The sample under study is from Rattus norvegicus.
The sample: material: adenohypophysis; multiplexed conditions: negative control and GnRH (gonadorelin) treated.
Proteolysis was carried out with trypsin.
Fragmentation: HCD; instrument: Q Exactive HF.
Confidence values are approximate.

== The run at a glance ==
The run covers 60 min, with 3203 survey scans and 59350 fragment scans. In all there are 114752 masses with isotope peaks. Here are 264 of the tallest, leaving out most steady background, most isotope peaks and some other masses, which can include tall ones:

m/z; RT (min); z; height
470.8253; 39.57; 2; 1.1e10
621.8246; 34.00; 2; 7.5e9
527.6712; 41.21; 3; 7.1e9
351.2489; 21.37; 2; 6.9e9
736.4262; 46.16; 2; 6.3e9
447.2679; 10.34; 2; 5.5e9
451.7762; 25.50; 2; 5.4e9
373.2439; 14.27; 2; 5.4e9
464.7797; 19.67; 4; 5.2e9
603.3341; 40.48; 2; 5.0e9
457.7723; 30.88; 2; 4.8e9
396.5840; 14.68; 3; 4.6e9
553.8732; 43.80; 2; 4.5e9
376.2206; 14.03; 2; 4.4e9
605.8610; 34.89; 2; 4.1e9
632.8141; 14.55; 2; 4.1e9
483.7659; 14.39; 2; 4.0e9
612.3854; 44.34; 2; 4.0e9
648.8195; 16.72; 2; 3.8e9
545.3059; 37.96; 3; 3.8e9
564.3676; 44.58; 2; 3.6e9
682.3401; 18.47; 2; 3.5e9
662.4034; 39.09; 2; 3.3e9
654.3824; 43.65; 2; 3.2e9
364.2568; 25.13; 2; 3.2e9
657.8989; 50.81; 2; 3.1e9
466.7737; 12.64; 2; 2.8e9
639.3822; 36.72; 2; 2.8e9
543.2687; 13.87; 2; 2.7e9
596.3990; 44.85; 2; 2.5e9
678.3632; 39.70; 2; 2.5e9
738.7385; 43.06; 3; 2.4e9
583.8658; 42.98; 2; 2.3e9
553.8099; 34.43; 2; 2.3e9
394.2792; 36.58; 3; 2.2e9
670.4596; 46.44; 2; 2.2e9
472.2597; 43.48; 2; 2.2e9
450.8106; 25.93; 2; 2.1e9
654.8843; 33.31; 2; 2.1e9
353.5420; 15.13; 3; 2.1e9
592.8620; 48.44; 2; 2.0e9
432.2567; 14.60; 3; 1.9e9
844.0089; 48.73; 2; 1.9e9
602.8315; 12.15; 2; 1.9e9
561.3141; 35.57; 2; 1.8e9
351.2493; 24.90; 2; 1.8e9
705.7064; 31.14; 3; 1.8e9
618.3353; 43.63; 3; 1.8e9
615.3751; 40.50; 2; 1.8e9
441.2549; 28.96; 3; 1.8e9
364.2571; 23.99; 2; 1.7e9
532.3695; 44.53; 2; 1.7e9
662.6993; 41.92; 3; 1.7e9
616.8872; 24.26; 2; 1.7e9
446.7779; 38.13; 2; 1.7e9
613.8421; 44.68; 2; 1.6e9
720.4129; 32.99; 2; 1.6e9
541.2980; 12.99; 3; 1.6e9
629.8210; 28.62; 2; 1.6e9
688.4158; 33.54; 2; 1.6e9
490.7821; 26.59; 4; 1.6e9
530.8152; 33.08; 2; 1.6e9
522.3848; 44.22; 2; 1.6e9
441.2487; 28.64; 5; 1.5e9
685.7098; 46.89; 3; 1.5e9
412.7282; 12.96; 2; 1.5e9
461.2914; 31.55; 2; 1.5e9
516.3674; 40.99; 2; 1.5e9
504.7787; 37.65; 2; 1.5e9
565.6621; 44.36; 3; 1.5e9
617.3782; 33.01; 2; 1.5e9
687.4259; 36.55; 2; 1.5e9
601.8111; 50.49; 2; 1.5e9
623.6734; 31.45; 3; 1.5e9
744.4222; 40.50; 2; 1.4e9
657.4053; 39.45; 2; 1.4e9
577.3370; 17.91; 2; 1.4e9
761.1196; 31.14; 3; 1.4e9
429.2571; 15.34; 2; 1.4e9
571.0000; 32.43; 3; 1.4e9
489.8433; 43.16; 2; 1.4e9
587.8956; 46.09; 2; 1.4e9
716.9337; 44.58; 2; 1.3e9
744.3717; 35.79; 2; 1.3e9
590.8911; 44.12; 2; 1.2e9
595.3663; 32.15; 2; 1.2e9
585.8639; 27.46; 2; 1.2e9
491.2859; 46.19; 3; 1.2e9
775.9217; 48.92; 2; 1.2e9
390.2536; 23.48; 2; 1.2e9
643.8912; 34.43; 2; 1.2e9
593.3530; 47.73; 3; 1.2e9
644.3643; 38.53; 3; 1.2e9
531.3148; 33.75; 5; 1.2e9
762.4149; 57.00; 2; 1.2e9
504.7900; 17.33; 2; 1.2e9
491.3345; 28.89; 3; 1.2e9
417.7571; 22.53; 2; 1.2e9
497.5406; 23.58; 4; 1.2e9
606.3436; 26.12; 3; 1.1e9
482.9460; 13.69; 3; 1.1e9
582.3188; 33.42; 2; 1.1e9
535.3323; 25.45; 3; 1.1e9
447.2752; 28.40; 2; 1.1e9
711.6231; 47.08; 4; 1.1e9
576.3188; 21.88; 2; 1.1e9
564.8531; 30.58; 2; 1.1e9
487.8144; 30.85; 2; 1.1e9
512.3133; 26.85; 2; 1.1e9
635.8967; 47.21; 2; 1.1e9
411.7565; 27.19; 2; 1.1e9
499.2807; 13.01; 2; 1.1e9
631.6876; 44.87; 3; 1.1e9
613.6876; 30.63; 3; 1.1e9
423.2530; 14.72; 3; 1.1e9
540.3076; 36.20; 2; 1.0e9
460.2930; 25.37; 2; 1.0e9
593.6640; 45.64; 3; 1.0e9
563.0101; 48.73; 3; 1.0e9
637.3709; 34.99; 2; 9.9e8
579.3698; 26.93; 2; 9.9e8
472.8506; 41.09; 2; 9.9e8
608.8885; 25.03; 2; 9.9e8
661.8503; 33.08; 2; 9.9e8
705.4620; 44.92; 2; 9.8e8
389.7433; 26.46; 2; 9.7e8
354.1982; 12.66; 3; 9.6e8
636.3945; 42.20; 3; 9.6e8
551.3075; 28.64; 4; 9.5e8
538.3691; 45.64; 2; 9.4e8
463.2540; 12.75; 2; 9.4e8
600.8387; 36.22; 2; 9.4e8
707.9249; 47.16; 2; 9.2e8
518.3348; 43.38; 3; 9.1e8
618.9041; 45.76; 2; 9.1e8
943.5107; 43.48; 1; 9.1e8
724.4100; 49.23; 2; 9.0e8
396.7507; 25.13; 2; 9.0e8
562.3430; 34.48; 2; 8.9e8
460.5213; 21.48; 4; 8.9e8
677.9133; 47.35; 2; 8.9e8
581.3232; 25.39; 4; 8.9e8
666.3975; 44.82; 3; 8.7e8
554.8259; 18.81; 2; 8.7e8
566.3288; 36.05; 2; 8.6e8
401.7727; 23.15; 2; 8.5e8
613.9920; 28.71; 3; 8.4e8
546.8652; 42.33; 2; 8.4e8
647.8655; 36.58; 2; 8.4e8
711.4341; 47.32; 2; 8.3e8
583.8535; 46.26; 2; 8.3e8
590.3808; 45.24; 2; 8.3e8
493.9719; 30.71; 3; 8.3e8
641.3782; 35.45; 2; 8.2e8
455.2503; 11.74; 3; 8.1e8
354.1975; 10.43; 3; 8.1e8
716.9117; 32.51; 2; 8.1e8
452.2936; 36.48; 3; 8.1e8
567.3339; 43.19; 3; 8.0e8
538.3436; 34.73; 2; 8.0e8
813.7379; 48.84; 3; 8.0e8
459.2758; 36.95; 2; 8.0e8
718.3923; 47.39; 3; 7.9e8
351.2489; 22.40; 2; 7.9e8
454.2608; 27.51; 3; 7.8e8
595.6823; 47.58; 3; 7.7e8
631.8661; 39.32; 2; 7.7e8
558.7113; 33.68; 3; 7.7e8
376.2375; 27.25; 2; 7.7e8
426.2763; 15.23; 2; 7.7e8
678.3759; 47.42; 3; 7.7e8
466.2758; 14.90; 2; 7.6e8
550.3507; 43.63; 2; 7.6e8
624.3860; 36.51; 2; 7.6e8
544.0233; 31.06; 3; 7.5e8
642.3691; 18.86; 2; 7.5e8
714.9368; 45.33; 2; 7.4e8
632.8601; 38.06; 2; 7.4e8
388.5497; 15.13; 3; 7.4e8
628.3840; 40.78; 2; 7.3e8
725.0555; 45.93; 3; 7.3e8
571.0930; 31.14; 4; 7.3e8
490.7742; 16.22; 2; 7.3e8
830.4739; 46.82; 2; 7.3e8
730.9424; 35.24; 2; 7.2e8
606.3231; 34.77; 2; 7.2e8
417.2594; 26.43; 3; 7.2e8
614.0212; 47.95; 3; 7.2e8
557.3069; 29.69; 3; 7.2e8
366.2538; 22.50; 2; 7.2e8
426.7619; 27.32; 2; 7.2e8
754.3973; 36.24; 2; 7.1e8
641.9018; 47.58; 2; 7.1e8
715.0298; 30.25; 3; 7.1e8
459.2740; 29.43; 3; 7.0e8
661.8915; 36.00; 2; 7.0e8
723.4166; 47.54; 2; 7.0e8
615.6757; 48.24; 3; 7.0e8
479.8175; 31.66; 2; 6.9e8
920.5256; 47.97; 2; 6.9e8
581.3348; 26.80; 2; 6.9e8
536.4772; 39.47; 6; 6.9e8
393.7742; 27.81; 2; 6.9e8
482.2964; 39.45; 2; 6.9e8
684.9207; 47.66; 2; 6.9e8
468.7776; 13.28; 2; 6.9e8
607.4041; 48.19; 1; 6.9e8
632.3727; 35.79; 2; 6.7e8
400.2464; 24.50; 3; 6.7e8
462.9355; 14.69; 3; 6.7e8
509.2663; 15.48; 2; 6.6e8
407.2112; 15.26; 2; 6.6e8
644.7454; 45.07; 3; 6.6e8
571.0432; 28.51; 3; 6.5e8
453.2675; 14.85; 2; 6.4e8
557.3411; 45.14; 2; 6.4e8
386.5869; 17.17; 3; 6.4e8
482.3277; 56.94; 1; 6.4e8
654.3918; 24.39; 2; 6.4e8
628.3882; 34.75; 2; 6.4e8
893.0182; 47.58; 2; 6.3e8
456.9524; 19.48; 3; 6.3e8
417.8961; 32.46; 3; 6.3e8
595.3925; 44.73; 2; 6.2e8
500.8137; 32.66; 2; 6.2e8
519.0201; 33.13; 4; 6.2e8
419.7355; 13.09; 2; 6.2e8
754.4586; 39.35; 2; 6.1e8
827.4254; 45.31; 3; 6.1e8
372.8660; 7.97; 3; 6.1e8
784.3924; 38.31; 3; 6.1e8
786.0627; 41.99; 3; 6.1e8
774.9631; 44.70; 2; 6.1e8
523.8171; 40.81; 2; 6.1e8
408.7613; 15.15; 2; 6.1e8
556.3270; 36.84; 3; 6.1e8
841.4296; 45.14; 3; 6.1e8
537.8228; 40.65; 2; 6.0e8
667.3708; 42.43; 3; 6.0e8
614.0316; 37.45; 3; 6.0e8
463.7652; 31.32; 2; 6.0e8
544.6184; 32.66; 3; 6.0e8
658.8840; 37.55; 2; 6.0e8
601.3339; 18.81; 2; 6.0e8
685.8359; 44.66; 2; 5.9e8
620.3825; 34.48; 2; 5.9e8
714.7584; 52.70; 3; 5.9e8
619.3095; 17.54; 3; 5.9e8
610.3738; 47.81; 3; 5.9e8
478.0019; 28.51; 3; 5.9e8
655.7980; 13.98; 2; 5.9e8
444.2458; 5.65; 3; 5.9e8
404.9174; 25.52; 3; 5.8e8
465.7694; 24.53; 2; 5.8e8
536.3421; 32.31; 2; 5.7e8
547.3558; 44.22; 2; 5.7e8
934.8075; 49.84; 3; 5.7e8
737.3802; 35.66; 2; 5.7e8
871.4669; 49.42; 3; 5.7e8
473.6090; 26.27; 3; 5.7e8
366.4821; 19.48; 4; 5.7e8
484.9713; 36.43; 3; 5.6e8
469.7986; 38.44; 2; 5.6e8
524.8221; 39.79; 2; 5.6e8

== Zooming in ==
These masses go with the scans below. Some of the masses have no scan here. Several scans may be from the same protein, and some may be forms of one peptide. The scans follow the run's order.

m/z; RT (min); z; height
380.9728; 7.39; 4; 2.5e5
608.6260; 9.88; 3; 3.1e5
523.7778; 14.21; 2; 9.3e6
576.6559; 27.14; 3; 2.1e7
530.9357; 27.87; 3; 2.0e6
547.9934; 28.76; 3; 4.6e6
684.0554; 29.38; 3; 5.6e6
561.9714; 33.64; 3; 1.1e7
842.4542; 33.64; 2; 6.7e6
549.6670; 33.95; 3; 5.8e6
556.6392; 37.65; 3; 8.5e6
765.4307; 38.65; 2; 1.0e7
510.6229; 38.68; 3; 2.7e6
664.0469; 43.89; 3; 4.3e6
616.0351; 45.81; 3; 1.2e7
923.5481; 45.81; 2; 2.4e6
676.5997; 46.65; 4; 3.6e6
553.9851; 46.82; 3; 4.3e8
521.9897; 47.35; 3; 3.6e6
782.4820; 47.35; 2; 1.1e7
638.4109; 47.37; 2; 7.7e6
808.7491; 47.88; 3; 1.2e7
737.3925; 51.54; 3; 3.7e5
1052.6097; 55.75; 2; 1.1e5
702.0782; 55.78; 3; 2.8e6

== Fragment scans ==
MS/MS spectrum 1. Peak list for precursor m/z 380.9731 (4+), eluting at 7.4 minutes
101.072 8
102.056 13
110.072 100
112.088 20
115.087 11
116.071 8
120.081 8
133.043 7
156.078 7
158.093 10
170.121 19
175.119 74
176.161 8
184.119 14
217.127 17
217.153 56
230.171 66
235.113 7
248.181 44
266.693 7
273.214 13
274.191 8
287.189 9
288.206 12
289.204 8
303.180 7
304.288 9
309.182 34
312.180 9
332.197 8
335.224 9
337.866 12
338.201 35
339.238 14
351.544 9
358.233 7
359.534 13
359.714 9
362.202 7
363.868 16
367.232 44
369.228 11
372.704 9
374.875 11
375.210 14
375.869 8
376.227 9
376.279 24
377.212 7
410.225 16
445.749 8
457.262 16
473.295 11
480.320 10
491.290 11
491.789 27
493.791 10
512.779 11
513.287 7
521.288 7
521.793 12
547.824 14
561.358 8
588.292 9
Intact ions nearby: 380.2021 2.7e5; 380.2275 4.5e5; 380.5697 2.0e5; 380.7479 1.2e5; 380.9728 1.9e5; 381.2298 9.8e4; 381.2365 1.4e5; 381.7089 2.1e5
Ion assignments: 376.28 (y1 +K[TMT6plex]); 266.69 (y2²⁺ +R); 335.22 (y3²⁺ +H); 457.26 (y5²⁺ +DE); 521.29 (y6²⁺ +Q); 367.23 (b1 +[TMT6plex]-H); 184.12 (b1²⁺); 480.32 (b2 +L); 362.20 (b4²⁺ +QD); 512.78 (y6-NH3²⁺); 339.24 (a1); 101.07 (imm. Q); 102.06 (imm. E); 110.07 (imm. H); 112.09 (imm. R-NH3); 230.17 (intact tag)
Call: [TMT6plex]-HLQDEHRK[TMT6plex]
Estimated confidence: 0.99

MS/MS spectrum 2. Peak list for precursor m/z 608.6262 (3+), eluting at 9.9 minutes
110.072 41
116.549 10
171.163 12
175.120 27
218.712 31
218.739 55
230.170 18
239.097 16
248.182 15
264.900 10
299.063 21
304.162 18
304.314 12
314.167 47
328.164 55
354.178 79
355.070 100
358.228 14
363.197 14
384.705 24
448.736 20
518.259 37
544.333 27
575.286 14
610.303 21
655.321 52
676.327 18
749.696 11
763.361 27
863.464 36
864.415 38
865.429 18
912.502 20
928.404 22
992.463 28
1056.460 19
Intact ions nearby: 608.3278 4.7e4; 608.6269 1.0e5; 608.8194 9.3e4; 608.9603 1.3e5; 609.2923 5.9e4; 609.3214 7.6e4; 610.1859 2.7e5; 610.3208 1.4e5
Ion assignments: 175.12 (y1 +R); 363.20 (y3 +TS); 928.40 (y8); 1056.46 (y9 +Q); 518.26 (b2 +[TMT6plex]-C[Carbamidomethyl]Q); 655.32 (b3 +H); 328.16 (b3²⁺); 384.71 (b4²⁺ +L); 448.74 (b5²⁺ +Q); 676.33 (y6-CH4SO); 763.36 (y7-CH4SO); 992.46 (y9-CH4SO); 110.07 (imm. H); 230.17 (intact tag)
Call: [TMT6plex]-C[Carbamidomethyl]QHLQTSTM[Oxidation]ETSR
Estimated confidence: 0.85

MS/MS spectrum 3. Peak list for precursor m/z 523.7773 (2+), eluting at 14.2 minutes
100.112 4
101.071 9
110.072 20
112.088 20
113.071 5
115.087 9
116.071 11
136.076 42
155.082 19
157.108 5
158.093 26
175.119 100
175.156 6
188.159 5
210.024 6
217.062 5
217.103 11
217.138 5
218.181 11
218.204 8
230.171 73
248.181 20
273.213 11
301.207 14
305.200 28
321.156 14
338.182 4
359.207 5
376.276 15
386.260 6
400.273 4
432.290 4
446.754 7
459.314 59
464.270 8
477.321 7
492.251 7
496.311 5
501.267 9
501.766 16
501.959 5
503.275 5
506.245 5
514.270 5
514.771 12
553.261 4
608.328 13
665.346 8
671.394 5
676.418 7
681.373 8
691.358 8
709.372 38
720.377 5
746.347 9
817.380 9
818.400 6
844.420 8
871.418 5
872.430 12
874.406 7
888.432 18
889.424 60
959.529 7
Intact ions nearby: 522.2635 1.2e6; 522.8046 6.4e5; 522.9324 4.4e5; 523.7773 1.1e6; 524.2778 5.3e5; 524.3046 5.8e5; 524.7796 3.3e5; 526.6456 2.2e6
Ion assignments: 175.12 (y1 +R); 338.18 (y2 +Y); 746.35 (y6); 301.21 (b1 +[TMT6plex]-A); 464.27 (b2 +Y); 608.33 (b4 +SG); 709.37 (b5 +T); 872.43 (b6 +Y); 157.11 (y1-H2O); 158.09 (y1-NH3); 321.16 (y2-NH3); 691.36 (b5-H2O); 273.21 (a1); 681.37 (a5); 514.77 (prec-H2O²⁺); 112.09 (imm. R-NH3); 136.08 (imm. Y); 230.17 (intact tag)
Call: [TMT6plex]-AYSGTYR
Estimated confidence: 0.98

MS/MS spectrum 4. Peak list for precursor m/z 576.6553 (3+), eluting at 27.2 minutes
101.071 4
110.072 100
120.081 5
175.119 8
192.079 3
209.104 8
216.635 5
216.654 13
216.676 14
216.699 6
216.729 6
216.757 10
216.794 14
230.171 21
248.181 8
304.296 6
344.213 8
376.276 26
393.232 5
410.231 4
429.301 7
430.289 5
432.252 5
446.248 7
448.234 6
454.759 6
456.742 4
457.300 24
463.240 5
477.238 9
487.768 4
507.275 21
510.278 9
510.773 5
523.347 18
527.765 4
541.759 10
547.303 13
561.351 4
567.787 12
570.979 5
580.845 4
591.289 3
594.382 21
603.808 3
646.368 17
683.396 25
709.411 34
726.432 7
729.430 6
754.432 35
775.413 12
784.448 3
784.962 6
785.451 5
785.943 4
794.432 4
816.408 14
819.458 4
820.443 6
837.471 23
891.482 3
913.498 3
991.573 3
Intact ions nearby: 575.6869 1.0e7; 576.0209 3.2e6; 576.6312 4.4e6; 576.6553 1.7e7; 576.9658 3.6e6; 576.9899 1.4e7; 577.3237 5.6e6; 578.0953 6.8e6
Ion assignments: 376.28 (y1 +K[TMT6plex]); 523.35 (y2 +F); 594.38 (y3 +A); 709.41 (y4 +D); 837.47 (y5 +Q); 487.77 (y6²⁺ +H); 344.21 (b1 +[TMT6plex]-N); 457.30 (b2 +I); 683.40 (b4 +PE); 754.43 (b5 +A); 891.48 (b6 +H); 446.25 (b6²⁺); 510.28 (b7²⁺ +Q); 567.79 (b8²⁺ +D); 819.46 (y5-H2O); 820.44 (y5-NH3); 410.23 (y5-H2O²⁺); 429.30 (a2); 726.43 (a5); 570.98 (prec-NH3³⁺); 209.10 (internal AH); 101.07 (imm. Q); 110.07 (imm. H); 120.08 (imm. F); 230.17 (intact tag)
Call: [TMT6plex]-NIPEAHQDAFK[TMT6plex]
Estimated confidence: 0.99

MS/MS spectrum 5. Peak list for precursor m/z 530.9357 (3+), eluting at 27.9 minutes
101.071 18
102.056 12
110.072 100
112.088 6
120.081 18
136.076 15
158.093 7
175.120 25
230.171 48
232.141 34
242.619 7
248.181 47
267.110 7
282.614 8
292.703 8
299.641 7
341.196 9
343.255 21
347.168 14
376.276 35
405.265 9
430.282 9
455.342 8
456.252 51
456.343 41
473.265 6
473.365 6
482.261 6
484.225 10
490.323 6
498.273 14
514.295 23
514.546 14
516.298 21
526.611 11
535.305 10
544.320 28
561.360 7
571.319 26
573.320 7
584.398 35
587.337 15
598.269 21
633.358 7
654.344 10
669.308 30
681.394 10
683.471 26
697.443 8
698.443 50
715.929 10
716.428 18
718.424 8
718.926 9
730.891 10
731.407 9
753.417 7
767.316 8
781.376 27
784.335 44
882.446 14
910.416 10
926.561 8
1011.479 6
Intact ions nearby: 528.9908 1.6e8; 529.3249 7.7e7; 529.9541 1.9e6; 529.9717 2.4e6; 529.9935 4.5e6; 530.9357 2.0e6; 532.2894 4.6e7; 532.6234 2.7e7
Ion assignments: 175.12 (y1 +R); 430.28 (y4 +AAL); 544.32 (y5 +N); 341.20 (y6²⁺ +H); 535.31 (b3 +[TMT6plex]-AFS); 781.38 (b5 +MD); 910.42 (b6 +E); 158.09 (y1-NH3); 102.06 (imm. E); 110.07 (imm. H); 112.09 (imm. R-NH3); 120.08 (imm. F); 230.17 (intact tag)
Call: [TMT6plex]-AFSMDEHNAALR
Estimated confidence: 0.99

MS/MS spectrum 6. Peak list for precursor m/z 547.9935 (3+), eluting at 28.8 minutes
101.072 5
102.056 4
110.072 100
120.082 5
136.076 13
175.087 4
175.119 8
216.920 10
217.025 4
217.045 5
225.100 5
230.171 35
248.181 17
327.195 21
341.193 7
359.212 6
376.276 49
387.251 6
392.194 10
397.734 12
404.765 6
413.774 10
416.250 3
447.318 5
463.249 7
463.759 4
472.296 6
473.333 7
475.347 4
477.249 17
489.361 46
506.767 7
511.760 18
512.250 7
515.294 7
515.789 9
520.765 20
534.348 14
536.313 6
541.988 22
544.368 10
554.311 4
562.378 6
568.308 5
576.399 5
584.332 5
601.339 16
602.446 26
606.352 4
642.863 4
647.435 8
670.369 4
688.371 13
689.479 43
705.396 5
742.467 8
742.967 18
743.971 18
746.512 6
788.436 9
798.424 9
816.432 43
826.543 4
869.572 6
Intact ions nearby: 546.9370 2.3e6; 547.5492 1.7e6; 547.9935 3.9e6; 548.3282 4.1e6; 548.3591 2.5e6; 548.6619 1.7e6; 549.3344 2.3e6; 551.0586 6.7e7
Ion assignments: 376.28 (y1 +K[TMT6plex]); 489.36 (y2 +L); 602.45 (y3 +I); 689.48 (y4 +S); 826.54 (y5 +H); 413.77 (y5²⁺); 359.21 (b1 +[TMT6plex]-E); 472.30 (b2 +L); 601.34 (b3 +E); 688.37 (b4 +S); 816.43 (b5 +Q); 477.25 (b6²⁺ +H); 520.77 (b7²⁺ +S); 404.77 (y5-H2O²⁺); 670.37 (b4-H2O); 798.42 (b5-H2O); 511.76 (b7-H2O²⁺); 512.25 (b7-NH3²⁺); 568.31 (b8-H2O²⁺); 788.44 (a5); 541.99 (prec-H2O³⁺); 225.10 (internal HS); 101.07 (imm. Q); 102.06 (imm. E); 110.07 (imm. H); 230.17 (intact tag)
Call: [TMT6plex]-ELESQHSILK[TMT6plex]
Estimated confidence: 0.99

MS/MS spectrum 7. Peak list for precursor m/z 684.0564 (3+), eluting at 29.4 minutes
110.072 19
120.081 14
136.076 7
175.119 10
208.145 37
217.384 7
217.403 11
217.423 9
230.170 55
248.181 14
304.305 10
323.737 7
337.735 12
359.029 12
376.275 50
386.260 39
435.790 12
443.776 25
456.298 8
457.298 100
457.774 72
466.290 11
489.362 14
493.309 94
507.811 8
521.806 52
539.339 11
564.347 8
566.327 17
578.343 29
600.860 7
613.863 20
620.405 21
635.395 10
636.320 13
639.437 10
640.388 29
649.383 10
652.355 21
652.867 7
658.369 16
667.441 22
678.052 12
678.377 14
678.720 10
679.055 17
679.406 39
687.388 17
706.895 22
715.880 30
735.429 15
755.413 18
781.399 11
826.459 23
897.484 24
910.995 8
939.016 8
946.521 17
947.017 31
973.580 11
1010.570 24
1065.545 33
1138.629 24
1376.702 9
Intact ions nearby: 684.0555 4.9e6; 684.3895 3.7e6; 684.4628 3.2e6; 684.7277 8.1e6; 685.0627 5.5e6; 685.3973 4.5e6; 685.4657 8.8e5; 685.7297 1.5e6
Ion assignments: 376.28 (y1 +K[TMT6plex]); 489.36 (y2 +I); 620.41 (y3 +M); 735.43 (y4 +D); 1065.55 (y8); 1376.70 (y11 +PVD); 337.74 (b2²⁺ +[TMT6plex]-SK[TMT6plex]); 386.26 (b3²⁺ +P); 435.79 (b4²⁺ +V); 493.31 (b5²⁺ +D); 600.86 (b8²⁺ +GGT); 658.37 (b9²⁺ +D); 715.88 (b10²⁺ +D); 781.40 (b11²⁺ +M); 678.05 (prec-H2O³⁺); 678.38 (prec-NH3³⁺); 230.17 (intact tag)
Call: [TMT6plex]-SK[TMT6plex]PVDGGTDDMIK[TMT6plex]
Estimated confidence: 0.99

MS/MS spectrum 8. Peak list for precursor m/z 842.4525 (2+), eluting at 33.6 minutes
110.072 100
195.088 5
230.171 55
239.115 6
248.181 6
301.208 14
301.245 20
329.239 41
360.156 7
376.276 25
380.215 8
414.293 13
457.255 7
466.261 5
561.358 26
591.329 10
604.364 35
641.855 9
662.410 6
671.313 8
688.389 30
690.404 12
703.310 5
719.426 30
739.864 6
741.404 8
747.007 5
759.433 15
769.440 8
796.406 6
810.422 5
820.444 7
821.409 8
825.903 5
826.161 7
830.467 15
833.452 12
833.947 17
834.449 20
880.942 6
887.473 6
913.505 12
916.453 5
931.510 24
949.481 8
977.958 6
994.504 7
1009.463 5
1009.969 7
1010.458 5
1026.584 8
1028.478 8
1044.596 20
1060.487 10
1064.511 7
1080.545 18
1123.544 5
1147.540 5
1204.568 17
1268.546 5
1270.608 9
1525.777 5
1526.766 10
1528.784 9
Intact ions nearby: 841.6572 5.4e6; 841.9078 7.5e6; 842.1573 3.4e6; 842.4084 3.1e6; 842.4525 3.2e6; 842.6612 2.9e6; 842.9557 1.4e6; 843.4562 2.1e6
Ion assignments: 376.28 (y1 +K[TMT6plex]); 1123.54 (y7); 1270.61 (y8 +F); 301.21 (b1 +[TMT6plex]-A); 414.29 (b2 +L); 561.36 (b3 +F); 833.45 (prec-H2O²⁺); 833.95 (prec-NH3²⁺); 110.07 (imm. H); 230.17 (intact tag); 834.45 (prec-NH3²⁺ 13C)
Call: [TMT6plex]-ALFHM[Oxidation]DNAYK[TMT6plex]
Estimated confidence: 0.90

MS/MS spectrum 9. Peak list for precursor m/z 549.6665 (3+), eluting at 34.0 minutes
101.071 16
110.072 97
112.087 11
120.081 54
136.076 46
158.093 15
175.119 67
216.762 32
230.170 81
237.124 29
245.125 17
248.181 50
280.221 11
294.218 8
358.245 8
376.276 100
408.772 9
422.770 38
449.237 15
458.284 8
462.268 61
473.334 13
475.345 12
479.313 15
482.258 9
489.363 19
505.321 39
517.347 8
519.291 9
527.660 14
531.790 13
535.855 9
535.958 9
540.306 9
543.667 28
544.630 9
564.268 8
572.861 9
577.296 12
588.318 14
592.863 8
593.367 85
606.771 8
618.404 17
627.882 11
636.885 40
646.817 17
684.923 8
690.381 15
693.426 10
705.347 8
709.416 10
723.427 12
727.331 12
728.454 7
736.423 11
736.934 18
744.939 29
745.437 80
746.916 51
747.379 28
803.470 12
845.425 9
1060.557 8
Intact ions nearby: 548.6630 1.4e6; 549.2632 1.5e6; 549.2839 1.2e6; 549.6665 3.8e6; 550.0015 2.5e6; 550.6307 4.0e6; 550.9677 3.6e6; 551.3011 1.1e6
Ion assignments: 175.12 (y1 +R); 462.27 (y4 +SIS); 577.30 (y5 +D); 690.38 (y6 +I); 803.47 (y7 +L); 1060.56 (y9 +QE); 294.22 (b1²⁺ +[TMT6plex]-K[TMT6plex]); 358.25 (b2²⁺ +Q); 422.77 (b3²⁺ +E); 479.31 (b4²⁺ +L); 535.86 (b5²⁺ +I); 593.37 (b6²⁺ +D); 636.89 (b7²⁺ +S); 693.43 (b8²⁺ +I); 158.09 (y1-NH3); 245.13 (y2-NH3); 627.88 (b7-H2O²⁺); 543.67 (prec-H2O³⁺); 101.07 (imm. Q); 112.09 (imm. R-NH3); 230.17 (intact tag)
Call: [TMT6plex]-K[TMT6plex]QELIDSISR
Estimated confidence: 0.99

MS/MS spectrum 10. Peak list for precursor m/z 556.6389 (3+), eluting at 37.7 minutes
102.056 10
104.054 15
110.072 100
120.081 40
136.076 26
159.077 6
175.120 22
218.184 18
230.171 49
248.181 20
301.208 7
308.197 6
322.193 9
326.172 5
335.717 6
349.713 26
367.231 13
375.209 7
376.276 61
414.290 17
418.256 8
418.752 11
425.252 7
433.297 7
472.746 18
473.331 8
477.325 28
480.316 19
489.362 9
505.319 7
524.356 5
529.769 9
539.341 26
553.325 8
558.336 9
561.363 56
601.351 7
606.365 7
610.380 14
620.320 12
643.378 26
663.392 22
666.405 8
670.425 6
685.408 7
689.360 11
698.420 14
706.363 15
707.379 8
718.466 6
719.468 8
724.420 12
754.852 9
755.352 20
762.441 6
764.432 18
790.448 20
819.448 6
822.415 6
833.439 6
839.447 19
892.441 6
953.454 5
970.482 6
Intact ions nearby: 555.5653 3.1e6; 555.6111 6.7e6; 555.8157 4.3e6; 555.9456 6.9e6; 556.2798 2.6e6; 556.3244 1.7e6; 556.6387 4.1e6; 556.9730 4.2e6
Compared with scan 8, the neutral mass is about 16.00 Da lighter. Shared peaks include scan 8's b1, b2, b3 and y1.
Ion assignments: 376.28 (y1 +K[TMT6plex]); 539.34 (y2 +Y); 610.38 (y3 +A); 724.42 (y4 +N); 839.45 (y5 +D); 970.48 (y6 +M); 301.21 (b1 +[TMT6plex]-A); 414.29 (b2 +L); 561.36 (b3 +F); 698.42 (b4 +H); 349.71 (b4²⁺); 472.75 (b6²⁺ +MD); 529.77 (b7²⁺ +N); 822.42 (y5-NH3); 953.45 (y6-NH3); 670.43 (a4); 104.05 (imm. M); 110.07 (imm. H); 120.08 (imm. F); 136.08 (imm. Y); 230.17 (intact tag)
Call: [TMT6plex]-ALFHMDNAYK[TMT6plex]
Estimated confidence: 0.99
Looks chimeric with: [TMT6plex]-HIYFITGETK[TMT6plex]/3 at m/z 556.33, with 477.33 (y2); 480.32 (b2); 606.37 (y3); 643.38 (b3); 663.39 (y4); 764.43 (y5); 790.45 (b4)

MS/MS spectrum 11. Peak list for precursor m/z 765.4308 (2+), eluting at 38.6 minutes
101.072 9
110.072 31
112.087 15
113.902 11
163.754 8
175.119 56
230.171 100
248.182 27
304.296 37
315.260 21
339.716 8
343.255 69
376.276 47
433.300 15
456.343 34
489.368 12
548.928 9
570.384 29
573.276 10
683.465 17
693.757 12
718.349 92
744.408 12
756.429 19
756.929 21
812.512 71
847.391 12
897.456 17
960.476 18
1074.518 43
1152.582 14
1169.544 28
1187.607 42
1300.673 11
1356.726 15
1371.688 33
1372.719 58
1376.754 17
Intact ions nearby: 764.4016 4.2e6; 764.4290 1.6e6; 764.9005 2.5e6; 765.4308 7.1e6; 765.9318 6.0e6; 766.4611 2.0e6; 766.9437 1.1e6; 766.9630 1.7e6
Ion assignments: 175.12 (y1 +R); 718.35 (y7); 847.39 (y8 +E); 960.48 (y9 +L); 1074.52 (y10 +N); 1187.61 (y11 +L); 343.26 (b1 +[TMT6plex]-L); 456.34 (b2 +L); 570.38 (b3 +N); 683.47 (b4 +L); 812.51 (b5 +E); 315.26 (a1); 756.43 (prec-H2O²⁺); 101.07 (imm. Q); 112.09 (imm. R-NH3); 230.17 (intact tag); 756.93 (prec-H2O²⁺ 13C)
Call: [TMT6plex]-LLNLEPSGSQSR
Estimated confidence: 0.99

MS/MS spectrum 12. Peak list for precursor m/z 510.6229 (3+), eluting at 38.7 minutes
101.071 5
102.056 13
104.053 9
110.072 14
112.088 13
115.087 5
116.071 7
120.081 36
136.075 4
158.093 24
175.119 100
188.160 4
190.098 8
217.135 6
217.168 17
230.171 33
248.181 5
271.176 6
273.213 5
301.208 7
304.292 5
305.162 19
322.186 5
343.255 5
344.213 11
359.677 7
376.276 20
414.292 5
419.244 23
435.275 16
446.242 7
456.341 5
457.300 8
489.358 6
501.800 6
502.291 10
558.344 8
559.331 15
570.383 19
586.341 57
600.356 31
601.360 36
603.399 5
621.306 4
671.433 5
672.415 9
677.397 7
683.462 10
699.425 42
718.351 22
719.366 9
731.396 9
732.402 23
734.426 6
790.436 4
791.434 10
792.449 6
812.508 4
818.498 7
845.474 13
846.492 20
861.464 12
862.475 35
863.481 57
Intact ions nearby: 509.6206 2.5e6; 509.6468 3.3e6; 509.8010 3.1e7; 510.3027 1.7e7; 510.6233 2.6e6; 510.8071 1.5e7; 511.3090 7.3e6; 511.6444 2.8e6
The same neutral mass as scan 11, in a different charge state and at about the same time. The peaks in common include scan 11's b1, b2, b3, b4, b5, y1 and y7.
Ion assignments: 175.12 (y1 +R); 718.35 (y7); 359.68 (y7²⁺); 343.26 (b1 +[TMT6plex]-L); 456.34 (b2 +L); 570.38 (b3 +N); 683.46 (b4 +L); 812.51 (b5 +E); 158.09 (y1-NH3); 101.07 (imm. Q); 102.06 (imm. E); 112.09 (imm. R-NH3); 230.17 (intact tag)
Call: [TMT6plex]-LLNLEPSGSQSR
Estimated confidence: 0.98

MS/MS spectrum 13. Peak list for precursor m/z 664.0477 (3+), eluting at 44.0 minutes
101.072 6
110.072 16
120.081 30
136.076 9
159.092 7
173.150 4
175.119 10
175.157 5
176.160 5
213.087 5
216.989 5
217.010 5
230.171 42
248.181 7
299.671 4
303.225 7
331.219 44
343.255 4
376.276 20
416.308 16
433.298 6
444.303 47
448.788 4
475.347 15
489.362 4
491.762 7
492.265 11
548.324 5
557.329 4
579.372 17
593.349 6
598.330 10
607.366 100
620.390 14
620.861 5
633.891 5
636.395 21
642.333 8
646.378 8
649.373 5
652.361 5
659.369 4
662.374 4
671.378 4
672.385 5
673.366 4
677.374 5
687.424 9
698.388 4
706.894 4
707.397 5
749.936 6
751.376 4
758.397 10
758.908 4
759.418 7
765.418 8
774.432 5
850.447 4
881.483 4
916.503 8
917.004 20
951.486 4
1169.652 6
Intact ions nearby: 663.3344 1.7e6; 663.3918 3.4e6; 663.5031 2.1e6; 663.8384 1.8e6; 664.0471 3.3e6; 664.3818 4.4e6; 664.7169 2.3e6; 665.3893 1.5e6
Ion assignments: 376.28 (y1 +K[TMT6plex]); 475.35 (y2 +V); 687.42 (y4 +PD); 620.39 (y9²⁺); 749.94 (y11²⁺ +MQ); 492.27 (b2 +[TMT6plex]-FD); 751.38 (b4 +MQ); 850.45 (b5 +V); 951.49 (b6 +T); 652.36 (b9²⁺ +VPR); 758.40 (b11²⁺ +PD); 101.07 (imm. Q); 120.08 (imm. F); 230.17 (intact tag)
Call: [TMT6plex]-FDMQVTVPRPDVK[TMT6plex]
Estimated confidence: 0.99

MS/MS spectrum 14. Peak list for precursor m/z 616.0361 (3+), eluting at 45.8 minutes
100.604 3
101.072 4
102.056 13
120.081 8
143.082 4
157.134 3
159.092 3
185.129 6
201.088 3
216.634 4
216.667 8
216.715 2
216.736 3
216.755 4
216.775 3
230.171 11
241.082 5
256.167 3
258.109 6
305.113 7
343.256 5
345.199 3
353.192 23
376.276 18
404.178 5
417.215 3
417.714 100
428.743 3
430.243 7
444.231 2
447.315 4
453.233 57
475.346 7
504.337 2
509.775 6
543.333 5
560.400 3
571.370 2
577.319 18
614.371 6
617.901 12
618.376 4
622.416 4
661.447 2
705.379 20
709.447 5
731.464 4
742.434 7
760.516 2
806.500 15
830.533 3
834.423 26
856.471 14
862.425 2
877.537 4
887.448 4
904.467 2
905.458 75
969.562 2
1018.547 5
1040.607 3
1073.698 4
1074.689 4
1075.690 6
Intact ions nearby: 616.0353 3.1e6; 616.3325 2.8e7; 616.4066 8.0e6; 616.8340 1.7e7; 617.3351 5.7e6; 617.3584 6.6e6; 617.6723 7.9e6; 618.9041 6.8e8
Ion assignments: 376.28 (y1 +K[TMT6plex]); 475.35 (y2 +V); 622.42 (y3 +F); 709.45 (y4 +S); 806.50 (y5 +P); 877.54 (y6 +A); 343.26 (b1 +[TMT6plex]-L); 543.33 (b3 +AE); 614.37 (b4 +A); 742.43 (b5 +Q); 856.47 (b6 +N); 969.56 (b7 +I); 1040.61 (b8 +A); 101.07 (imm. Q); 102.06 (imm. E); 120.08 (imm. F); 230.17 (intact tag)
Call: [TMT6plex]-LAEAQNIAPSFVK[TMT6plex]
Estimated confidence: 0.99

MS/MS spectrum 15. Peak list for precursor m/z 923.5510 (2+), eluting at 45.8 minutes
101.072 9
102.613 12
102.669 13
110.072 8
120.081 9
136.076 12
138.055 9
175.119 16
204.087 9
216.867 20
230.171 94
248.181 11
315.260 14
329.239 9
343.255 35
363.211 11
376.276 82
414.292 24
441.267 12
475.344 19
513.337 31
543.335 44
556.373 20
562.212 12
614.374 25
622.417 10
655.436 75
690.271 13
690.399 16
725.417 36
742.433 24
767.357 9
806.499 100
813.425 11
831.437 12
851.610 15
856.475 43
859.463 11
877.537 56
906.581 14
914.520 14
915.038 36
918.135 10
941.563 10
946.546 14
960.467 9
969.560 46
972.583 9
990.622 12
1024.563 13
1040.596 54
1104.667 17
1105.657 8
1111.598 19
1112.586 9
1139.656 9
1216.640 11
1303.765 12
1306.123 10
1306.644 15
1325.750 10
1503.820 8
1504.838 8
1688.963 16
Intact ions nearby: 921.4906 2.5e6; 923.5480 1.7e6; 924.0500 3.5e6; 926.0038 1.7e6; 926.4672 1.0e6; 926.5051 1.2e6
The same neutral mass as scan 14, at another charge and at about the same time. Recurring here: scan 14's b6, b7, b8, y1, y2, y3, y5 and y6.
Ion assignments: 376.28 (y1 +K[TMT6plex]); 475.34 (y2 +V); 622.42 (y3 +F); 806.50 (y5 +PS); 877.54 (y6 +A); 990.62 (y7 +I); 1104.67 (y8 +N); 1303.77 (y10 +AQ); 343.26 (b1 +[TMT6plex]-L); 414.29 (b2 +A); 543.34 (b3 +E); 614.37 (b4 +A); 742.43 (b5 +Q); 856.48 (b6 +N); 969.56 (b7 +I); 1040.60 (b8 +A); 315.26 (a1); 941.56 (a7); 915.04 (prec-NH3²⁺); 101.07 (imm. Q); 120.08 (imm. F); 230.17 (intact tag)
Call: [TMT6plex]-LAEAQNIAPSFVK[TMT6plex]
Estimated confidence: 0.99

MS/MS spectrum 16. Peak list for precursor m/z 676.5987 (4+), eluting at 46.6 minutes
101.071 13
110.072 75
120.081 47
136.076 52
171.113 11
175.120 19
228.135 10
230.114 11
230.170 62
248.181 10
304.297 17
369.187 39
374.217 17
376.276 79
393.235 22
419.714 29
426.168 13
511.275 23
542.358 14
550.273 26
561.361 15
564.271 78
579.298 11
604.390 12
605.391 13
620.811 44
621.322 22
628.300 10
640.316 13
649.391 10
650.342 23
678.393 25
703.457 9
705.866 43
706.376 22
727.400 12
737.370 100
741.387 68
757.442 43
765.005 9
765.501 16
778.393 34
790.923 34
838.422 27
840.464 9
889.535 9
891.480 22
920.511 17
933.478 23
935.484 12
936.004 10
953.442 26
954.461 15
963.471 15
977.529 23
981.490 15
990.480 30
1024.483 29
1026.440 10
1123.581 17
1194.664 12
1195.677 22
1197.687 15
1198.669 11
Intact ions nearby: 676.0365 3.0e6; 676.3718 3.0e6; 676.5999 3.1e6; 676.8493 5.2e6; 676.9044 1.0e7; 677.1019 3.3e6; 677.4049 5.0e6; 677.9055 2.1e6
Ion assignments: 175.12 (y1 +R); 374.22 (y3 +AQ); 511.28 (y4 +H); 640.32 (y5 +E); 737.37 (y6 +P); 369.19 (y6²⁺); 838.42 (y7 +T); 419.71 (y7²⁺); 953.44 (y8 +D); 1024.48 (y9 +A); 935.48 (y18²⁺); 990.48 (b7); 564.27 (b8²⁺ +H); 620.81 (b9²⁺ +I); 705.87 (b11²⁺ +IG); 741.39 (b12²⁺ +A); 790.92 (b13²⁺ +V); 840.46 (b14²⁺ +V); 933.48 (b16²⁺ +AD); 171.11 (internal IG); 228.14 (internal GAV); 101.07 (imm. Q); 110.07 (imm. H); 230.17 (intact tag)
Call: [TMT6plex]-DEVTC[Carbamidomethyl]VGHIIGAVVADTPEHAQR
Estimated confidence: 0.99
Looks chimeric with: [TMT6plex]-ADYAQLLEDM[Oxidation]QNAFR/3 at m/z 677.33, with 579.30 (b3); 778.39 (b5); 891.48 (b6); 1026.44 (y8)

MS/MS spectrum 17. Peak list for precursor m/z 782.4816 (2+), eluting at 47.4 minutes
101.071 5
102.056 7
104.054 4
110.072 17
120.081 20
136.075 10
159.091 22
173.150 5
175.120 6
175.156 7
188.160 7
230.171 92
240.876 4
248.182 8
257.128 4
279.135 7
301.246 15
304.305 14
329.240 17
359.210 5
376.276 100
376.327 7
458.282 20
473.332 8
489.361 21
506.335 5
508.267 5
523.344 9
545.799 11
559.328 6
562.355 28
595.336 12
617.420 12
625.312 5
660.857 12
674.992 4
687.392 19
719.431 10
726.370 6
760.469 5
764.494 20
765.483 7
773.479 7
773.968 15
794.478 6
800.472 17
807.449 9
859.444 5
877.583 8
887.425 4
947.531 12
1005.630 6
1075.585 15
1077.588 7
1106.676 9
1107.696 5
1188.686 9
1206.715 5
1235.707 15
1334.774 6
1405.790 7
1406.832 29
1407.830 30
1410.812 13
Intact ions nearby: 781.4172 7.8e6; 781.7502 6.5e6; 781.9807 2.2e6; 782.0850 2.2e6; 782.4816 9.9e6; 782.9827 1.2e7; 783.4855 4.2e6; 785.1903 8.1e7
Ion assignments: 376.28 (y1 +K[TMT6plex]); 489.36 (y2 +L); 617.42 (y3 +Q); 764.49 (y4 +F); 877.58 (y5 +L); 1005.63 (y6 +Q); 1106.68 (y7 +T); 1235.71 (y8 +E); 329.24 (b1 +[TMT6plex]-V); 458.28 (b2 +E); 559.33 (b3 +T); 687.39 (b4 +Q); 800.47 (b5 +L); 947.53 (b6 +F); 1075.59 (b7 +Q); 1188.69 (b8 +L); 301.25 (a1); 773.48 (prec-H2O²⁺); 773.97 (prec-NH3²⁺); 101.07 (imm. Q); 102.06 (imm. E); 120.08 (imm. F); 230.17 (intact tag)
Call: [TMT6plex]-VETQLFQLK[TMT6plex]
Estimated confidence: 0.99

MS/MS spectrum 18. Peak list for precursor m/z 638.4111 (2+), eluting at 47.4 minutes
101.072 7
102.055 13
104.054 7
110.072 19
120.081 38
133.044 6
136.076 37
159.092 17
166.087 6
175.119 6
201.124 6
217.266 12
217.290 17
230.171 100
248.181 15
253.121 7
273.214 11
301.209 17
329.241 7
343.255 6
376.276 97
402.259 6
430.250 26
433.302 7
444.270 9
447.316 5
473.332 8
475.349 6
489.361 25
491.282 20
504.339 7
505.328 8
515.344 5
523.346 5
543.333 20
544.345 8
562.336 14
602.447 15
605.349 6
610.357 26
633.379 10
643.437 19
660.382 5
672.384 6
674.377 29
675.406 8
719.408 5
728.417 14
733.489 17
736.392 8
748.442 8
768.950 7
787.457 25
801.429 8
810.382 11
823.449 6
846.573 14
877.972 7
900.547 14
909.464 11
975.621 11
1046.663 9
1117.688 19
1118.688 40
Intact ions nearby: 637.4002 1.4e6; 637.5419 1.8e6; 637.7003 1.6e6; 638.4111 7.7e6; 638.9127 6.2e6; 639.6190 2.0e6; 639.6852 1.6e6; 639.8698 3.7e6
Ion assignments: 376.28 (y1 +K[TMT6plex]); 489.36 (y2 +L); 602.45 (y3 +L); 733.49 (y4 +M); 846.57 (y5 +L); 975.62 (y6 +E); 301.21 (b1 +[TMT6plex]-A); 430.25 (b2 +E); 543.33 (b3 +L); 674.38 (b4 +M); 787.46 (b5 +L); 900.55 (b6 +L); 273.21 (a1); 402.26 (a2); 515.34 (a3); 102.06 (imm. E); 104.05 (imm. M); 230.17 (intact tag)
Call: [TMT6plex]-AELMLLK[TMT6plex]
Estimated confidence: 0.99

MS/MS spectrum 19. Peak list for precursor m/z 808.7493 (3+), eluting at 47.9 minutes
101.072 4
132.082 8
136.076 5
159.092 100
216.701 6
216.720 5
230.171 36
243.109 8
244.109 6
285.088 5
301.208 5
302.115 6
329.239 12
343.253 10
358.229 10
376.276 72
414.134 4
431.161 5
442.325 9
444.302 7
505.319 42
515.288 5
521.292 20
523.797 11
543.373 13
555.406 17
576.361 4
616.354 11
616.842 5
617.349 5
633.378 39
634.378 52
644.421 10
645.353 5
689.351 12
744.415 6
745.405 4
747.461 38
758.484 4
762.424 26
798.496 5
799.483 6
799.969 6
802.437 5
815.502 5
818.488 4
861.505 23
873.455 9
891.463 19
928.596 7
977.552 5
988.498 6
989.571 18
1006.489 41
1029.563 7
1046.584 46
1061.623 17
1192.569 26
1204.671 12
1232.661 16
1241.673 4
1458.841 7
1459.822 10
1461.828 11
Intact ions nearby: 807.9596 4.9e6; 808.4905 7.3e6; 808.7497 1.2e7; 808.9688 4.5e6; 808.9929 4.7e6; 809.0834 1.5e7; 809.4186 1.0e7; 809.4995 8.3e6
Ion assignments: 376.28 (y1 +K[TMT6plex]); 505.32 (y2 +E); 633.38 (y3 +Q); 762.42 (y4 +E); 891.46 (y5 +E); 1006.49 (y6 +D); 1192.57 (y7 +W); 358.23 (b1 +[TMT6plex]-Q); 521.29 (b2 +Y); 634.38 (b3 +L); 747.46 (b4 +L); 861.51 (b5 +N); 989.57 (b6 +Q); 1046.58 (b7 +G); 1232.66 (b8 +W); 744.42 (y4-H2O); 873.46 (y5-H2O); 617.35 (b3-NH3); 1029.56 (b7-NH3); 1204.67 (a8); 243.11 (internal NQ); 244.11 (internal GW); 302.12 (internal WD); 101.07 (imm. Q); 136.08 (imm. Y); 159.09 (imm. W); 230.17 (intact tag)
Call: [TMT6plex]-QYLLNQGWWDEEQEK[TMT6plex]
Estimated confidence: 0.99

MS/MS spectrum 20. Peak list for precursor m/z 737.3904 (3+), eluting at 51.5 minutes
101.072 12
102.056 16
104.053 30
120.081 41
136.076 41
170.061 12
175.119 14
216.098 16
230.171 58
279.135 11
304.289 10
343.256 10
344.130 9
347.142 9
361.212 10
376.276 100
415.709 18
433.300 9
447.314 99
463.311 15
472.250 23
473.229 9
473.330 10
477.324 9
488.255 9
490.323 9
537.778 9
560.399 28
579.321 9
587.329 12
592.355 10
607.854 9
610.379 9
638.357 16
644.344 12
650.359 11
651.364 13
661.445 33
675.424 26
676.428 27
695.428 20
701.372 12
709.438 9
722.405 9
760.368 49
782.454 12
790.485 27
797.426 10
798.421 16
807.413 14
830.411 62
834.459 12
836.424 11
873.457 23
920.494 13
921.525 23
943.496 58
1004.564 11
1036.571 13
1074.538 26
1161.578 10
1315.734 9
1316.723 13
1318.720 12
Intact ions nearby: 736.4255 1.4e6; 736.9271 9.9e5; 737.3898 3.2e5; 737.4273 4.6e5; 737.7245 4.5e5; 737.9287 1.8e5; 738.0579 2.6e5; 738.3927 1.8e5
Ion assignments: 376.28 (y1 +K[TMT6plex]); 447.31 (y2 +A); 560.40 (y3 +L); 661.45 (y4 +T); 790.49 (y5 +E); 921.53 (y6 +M); 488.26 (b2 +[TMT6plex]-EE); 587.33 (b3 +V); 701.37 (b4 +N); 830.41 (b5 +E); 943.50 (b6 +L); 1074.54 (b7 +M); 1161.58 (b8 +S); 216.10 (internal SQ); 347.14 (internal MSQ); 101.07 (imm. Q); 102.06 (imm. E); 104.05 (imm. M); 230.17 (intact tag)
Call: [TMT6plex]-EEVNELMSQMETLAK[TMT6plex]
Estimated confidence: 0.99
Looks chimeric with: [TMT6plex]-MFAAFPTTK[TMT6plex]/2 at m/z 736.42, with 477.32 (y2); 579.32 (b3); 650.36 (b4); 675.42 (y4); 797.43 (b5)

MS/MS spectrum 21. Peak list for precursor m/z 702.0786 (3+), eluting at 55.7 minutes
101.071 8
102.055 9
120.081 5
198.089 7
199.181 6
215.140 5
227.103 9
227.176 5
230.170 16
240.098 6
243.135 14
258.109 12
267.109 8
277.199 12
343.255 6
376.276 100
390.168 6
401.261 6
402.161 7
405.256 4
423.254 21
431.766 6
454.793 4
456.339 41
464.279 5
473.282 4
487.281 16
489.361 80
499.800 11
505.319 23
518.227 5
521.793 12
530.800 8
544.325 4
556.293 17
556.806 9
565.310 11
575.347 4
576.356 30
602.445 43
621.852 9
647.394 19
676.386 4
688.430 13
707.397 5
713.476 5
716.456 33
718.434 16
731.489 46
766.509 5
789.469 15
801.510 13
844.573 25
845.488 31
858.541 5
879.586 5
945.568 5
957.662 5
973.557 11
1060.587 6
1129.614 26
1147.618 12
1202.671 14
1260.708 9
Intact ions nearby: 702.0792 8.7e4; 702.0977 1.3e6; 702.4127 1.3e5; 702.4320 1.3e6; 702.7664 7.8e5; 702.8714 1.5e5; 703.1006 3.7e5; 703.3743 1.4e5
Ion assignments: 376.28 (y1 +K[TMT6plex]); 505.32 (y2 +E); 576.36 (y3 +A); 647.39 (y4 +A); 718.43 (y5 +A); 789.47 (y6 +A); 575.35 (b3 +[TMT6plex]-MLT); 688.43 (b4 +L); 801.51 (b5 +L); 858.54 (b6 +G); 945.57 (b7 +S); 1202.67 (b10 +AAD); 258.11 (internal AAD); 102.06 (imm. E); 230.17 (intact tag)
Call: [TMT6plex]-MLTLLGSAADIAAAAEK[TMT6plex]
Estimated confidence: 0.99

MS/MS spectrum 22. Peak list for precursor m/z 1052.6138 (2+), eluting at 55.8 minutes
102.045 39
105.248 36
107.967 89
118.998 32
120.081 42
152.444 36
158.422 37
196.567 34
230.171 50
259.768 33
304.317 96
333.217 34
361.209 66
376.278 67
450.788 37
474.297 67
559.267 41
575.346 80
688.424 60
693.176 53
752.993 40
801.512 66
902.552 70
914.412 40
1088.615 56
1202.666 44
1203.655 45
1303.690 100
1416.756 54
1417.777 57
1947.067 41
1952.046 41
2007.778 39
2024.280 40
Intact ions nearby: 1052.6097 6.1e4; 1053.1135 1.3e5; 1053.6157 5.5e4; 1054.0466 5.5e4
The same neutral mass as scan 21, in a different charge state and at about the same time. The peaks in common include that scan's b3, b4, b5, b10 and y1.
Ion assignments: 376.28 (y1 +K[TMT6plex]); 902.55 (y7); 1088.62 (y9 +AD); 1303.69 (y12 +GSA); 361.21 (b1 +[TMT6plex]-M); 474.30 (b2 +L); 575.35 (b3 +T); 688.42 (b4 +L); 801.51 (b5 +L); 1202.67 (b10); 333.22 (a1); 230.17 (intact tag)
Call: [TMT6plex]-MLTLLGSAADIAAAAEK[TMT6plex]
Estimated confidence: 0.99

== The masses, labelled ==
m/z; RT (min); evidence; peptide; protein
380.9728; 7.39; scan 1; [TMT6plex]-HLQDEHRK[TMT6plex]; Gcc2
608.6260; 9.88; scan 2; [TMT6plex]-C[Carbamidomethyl]QHLQTSTM[Oxidation]ETSR; Shroom2
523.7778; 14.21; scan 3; [TMT6plex]-AYSGTYR; Dtx3l
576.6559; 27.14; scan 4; [TMT6plex]-NIPEAHQDAFK[TMT6plex]; Yme1l1
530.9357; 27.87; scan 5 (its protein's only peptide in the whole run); [TMT6plex]-AFSMDEHNAALR; Gprc5b (rests on one peptide)
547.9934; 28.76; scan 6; [TMT6plex]-ELESQHSILK[TMT6plex]; Gcc2
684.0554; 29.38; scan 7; [TMT6plex]-SK[TMT6plex]PVDGGTDDMIK[TMT6plex]; Gcc2
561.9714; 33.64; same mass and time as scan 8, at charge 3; [TMT6plex]-ALFHM[Oxidation]DNAYK[TMT6plex]; Xdh
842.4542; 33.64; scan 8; [TMT6plex]-ALFHM[Oxidation]DNAYK[TMT6plex]; Xdh
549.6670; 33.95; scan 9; [TMT6plex]-K[TMT6plex]QELIDSISR; Shroom2
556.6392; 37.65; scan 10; [TMT6plex]-ALFHMDNAYK[TMT6plex]; Xdh
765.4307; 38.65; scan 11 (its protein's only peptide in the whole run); [TMT6plex]-LLNLEPSGSQSR; Supv3l1 (rests on one peptide)
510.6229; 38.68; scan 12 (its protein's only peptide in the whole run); [TMT6plex]-LLNLEPSGSQSR; Supv3l1 (rests on one peptide)
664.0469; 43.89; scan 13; [TMT6plex]-FDMQVTVPRPDVK[TMT6plex]; Yme1l1
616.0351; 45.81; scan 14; [TMT6plex]-LAEAQNIAPSFVK[TMT6plex]; Yme1l1
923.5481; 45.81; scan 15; [TMT6plex]-LAEAQNIAPSFVK[TMT6plex]; Yme1l1
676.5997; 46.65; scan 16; [TMT6plex]-DEVTC[Carbamidomethyl]VGHIIGAVVADTPEHAQR; Xdh
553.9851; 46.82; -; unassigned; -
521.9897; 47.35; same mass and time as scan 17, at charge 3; [TMT6plex]-VETQLFQLK[TMT6plex]; Gcc2
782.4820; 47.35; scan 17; [TMT6plex]-VETQLFQLK[TMT6plex]; Gcc2
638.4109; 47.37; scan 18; [TMT6plex]-AELMLLK[TMT6plex]; Gcc2
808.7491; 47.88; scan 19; [TMT6plex]-QYLLNQGWWDEEQEK[TMT6plex]; Bckdha
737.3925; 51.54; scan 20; [TMT6plex]-EEVNELMSQMETLAK[TMT6plex]; Gcc2
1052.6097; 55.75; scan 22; [TMT6plex]-MLTLLGSAADIAAAAEK[TMT6plex]; Dtx3l
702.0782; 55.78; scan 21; [TMT6plex]-MLTLLGSAADIAAAAEK[TMT6plex]; Dtx3l

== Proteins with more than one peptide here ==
- Scans 1, 6, 7, 17, 18 and 20: 6 peptides of GRIP and coiled-coil domain-containing protein 2 (Gcc2, D3ZZL9). These scans cover residues 59-71, 249-263, 338-347, 914-920, 1440-1447 and 1459-1467 of its 1679 residues.
- Scans 2 and 9: 2 peptides of Shroom family member 2 (Shroom2, A0ABK0LPP2). These scans cover residues 1038-1050 and 1312-1321 of its 1491 residues.
- Scans 3, 21 and 22: 2 peptides of E3 ubiquitin-protein ligase (Dtx3l, A6IRE9). These scans cover residues 337-353 and 665-671 of its 751 residues.
- Scans 4, 13, 14 and 15: 3 peptides of ATP-dependent zinc metalloprotease YME1L1 (Yme1l1, Q925S8). These scans cover residues 167-179, 201-211 and 440-452 of its 715 residues.
- Scans 8, 10 and 16: 2 peptides of Xanthine dehydrogenase/oxidase (Xdh, P22985). These scans cover residues 658-680 and 881-890 of its 1331 residues.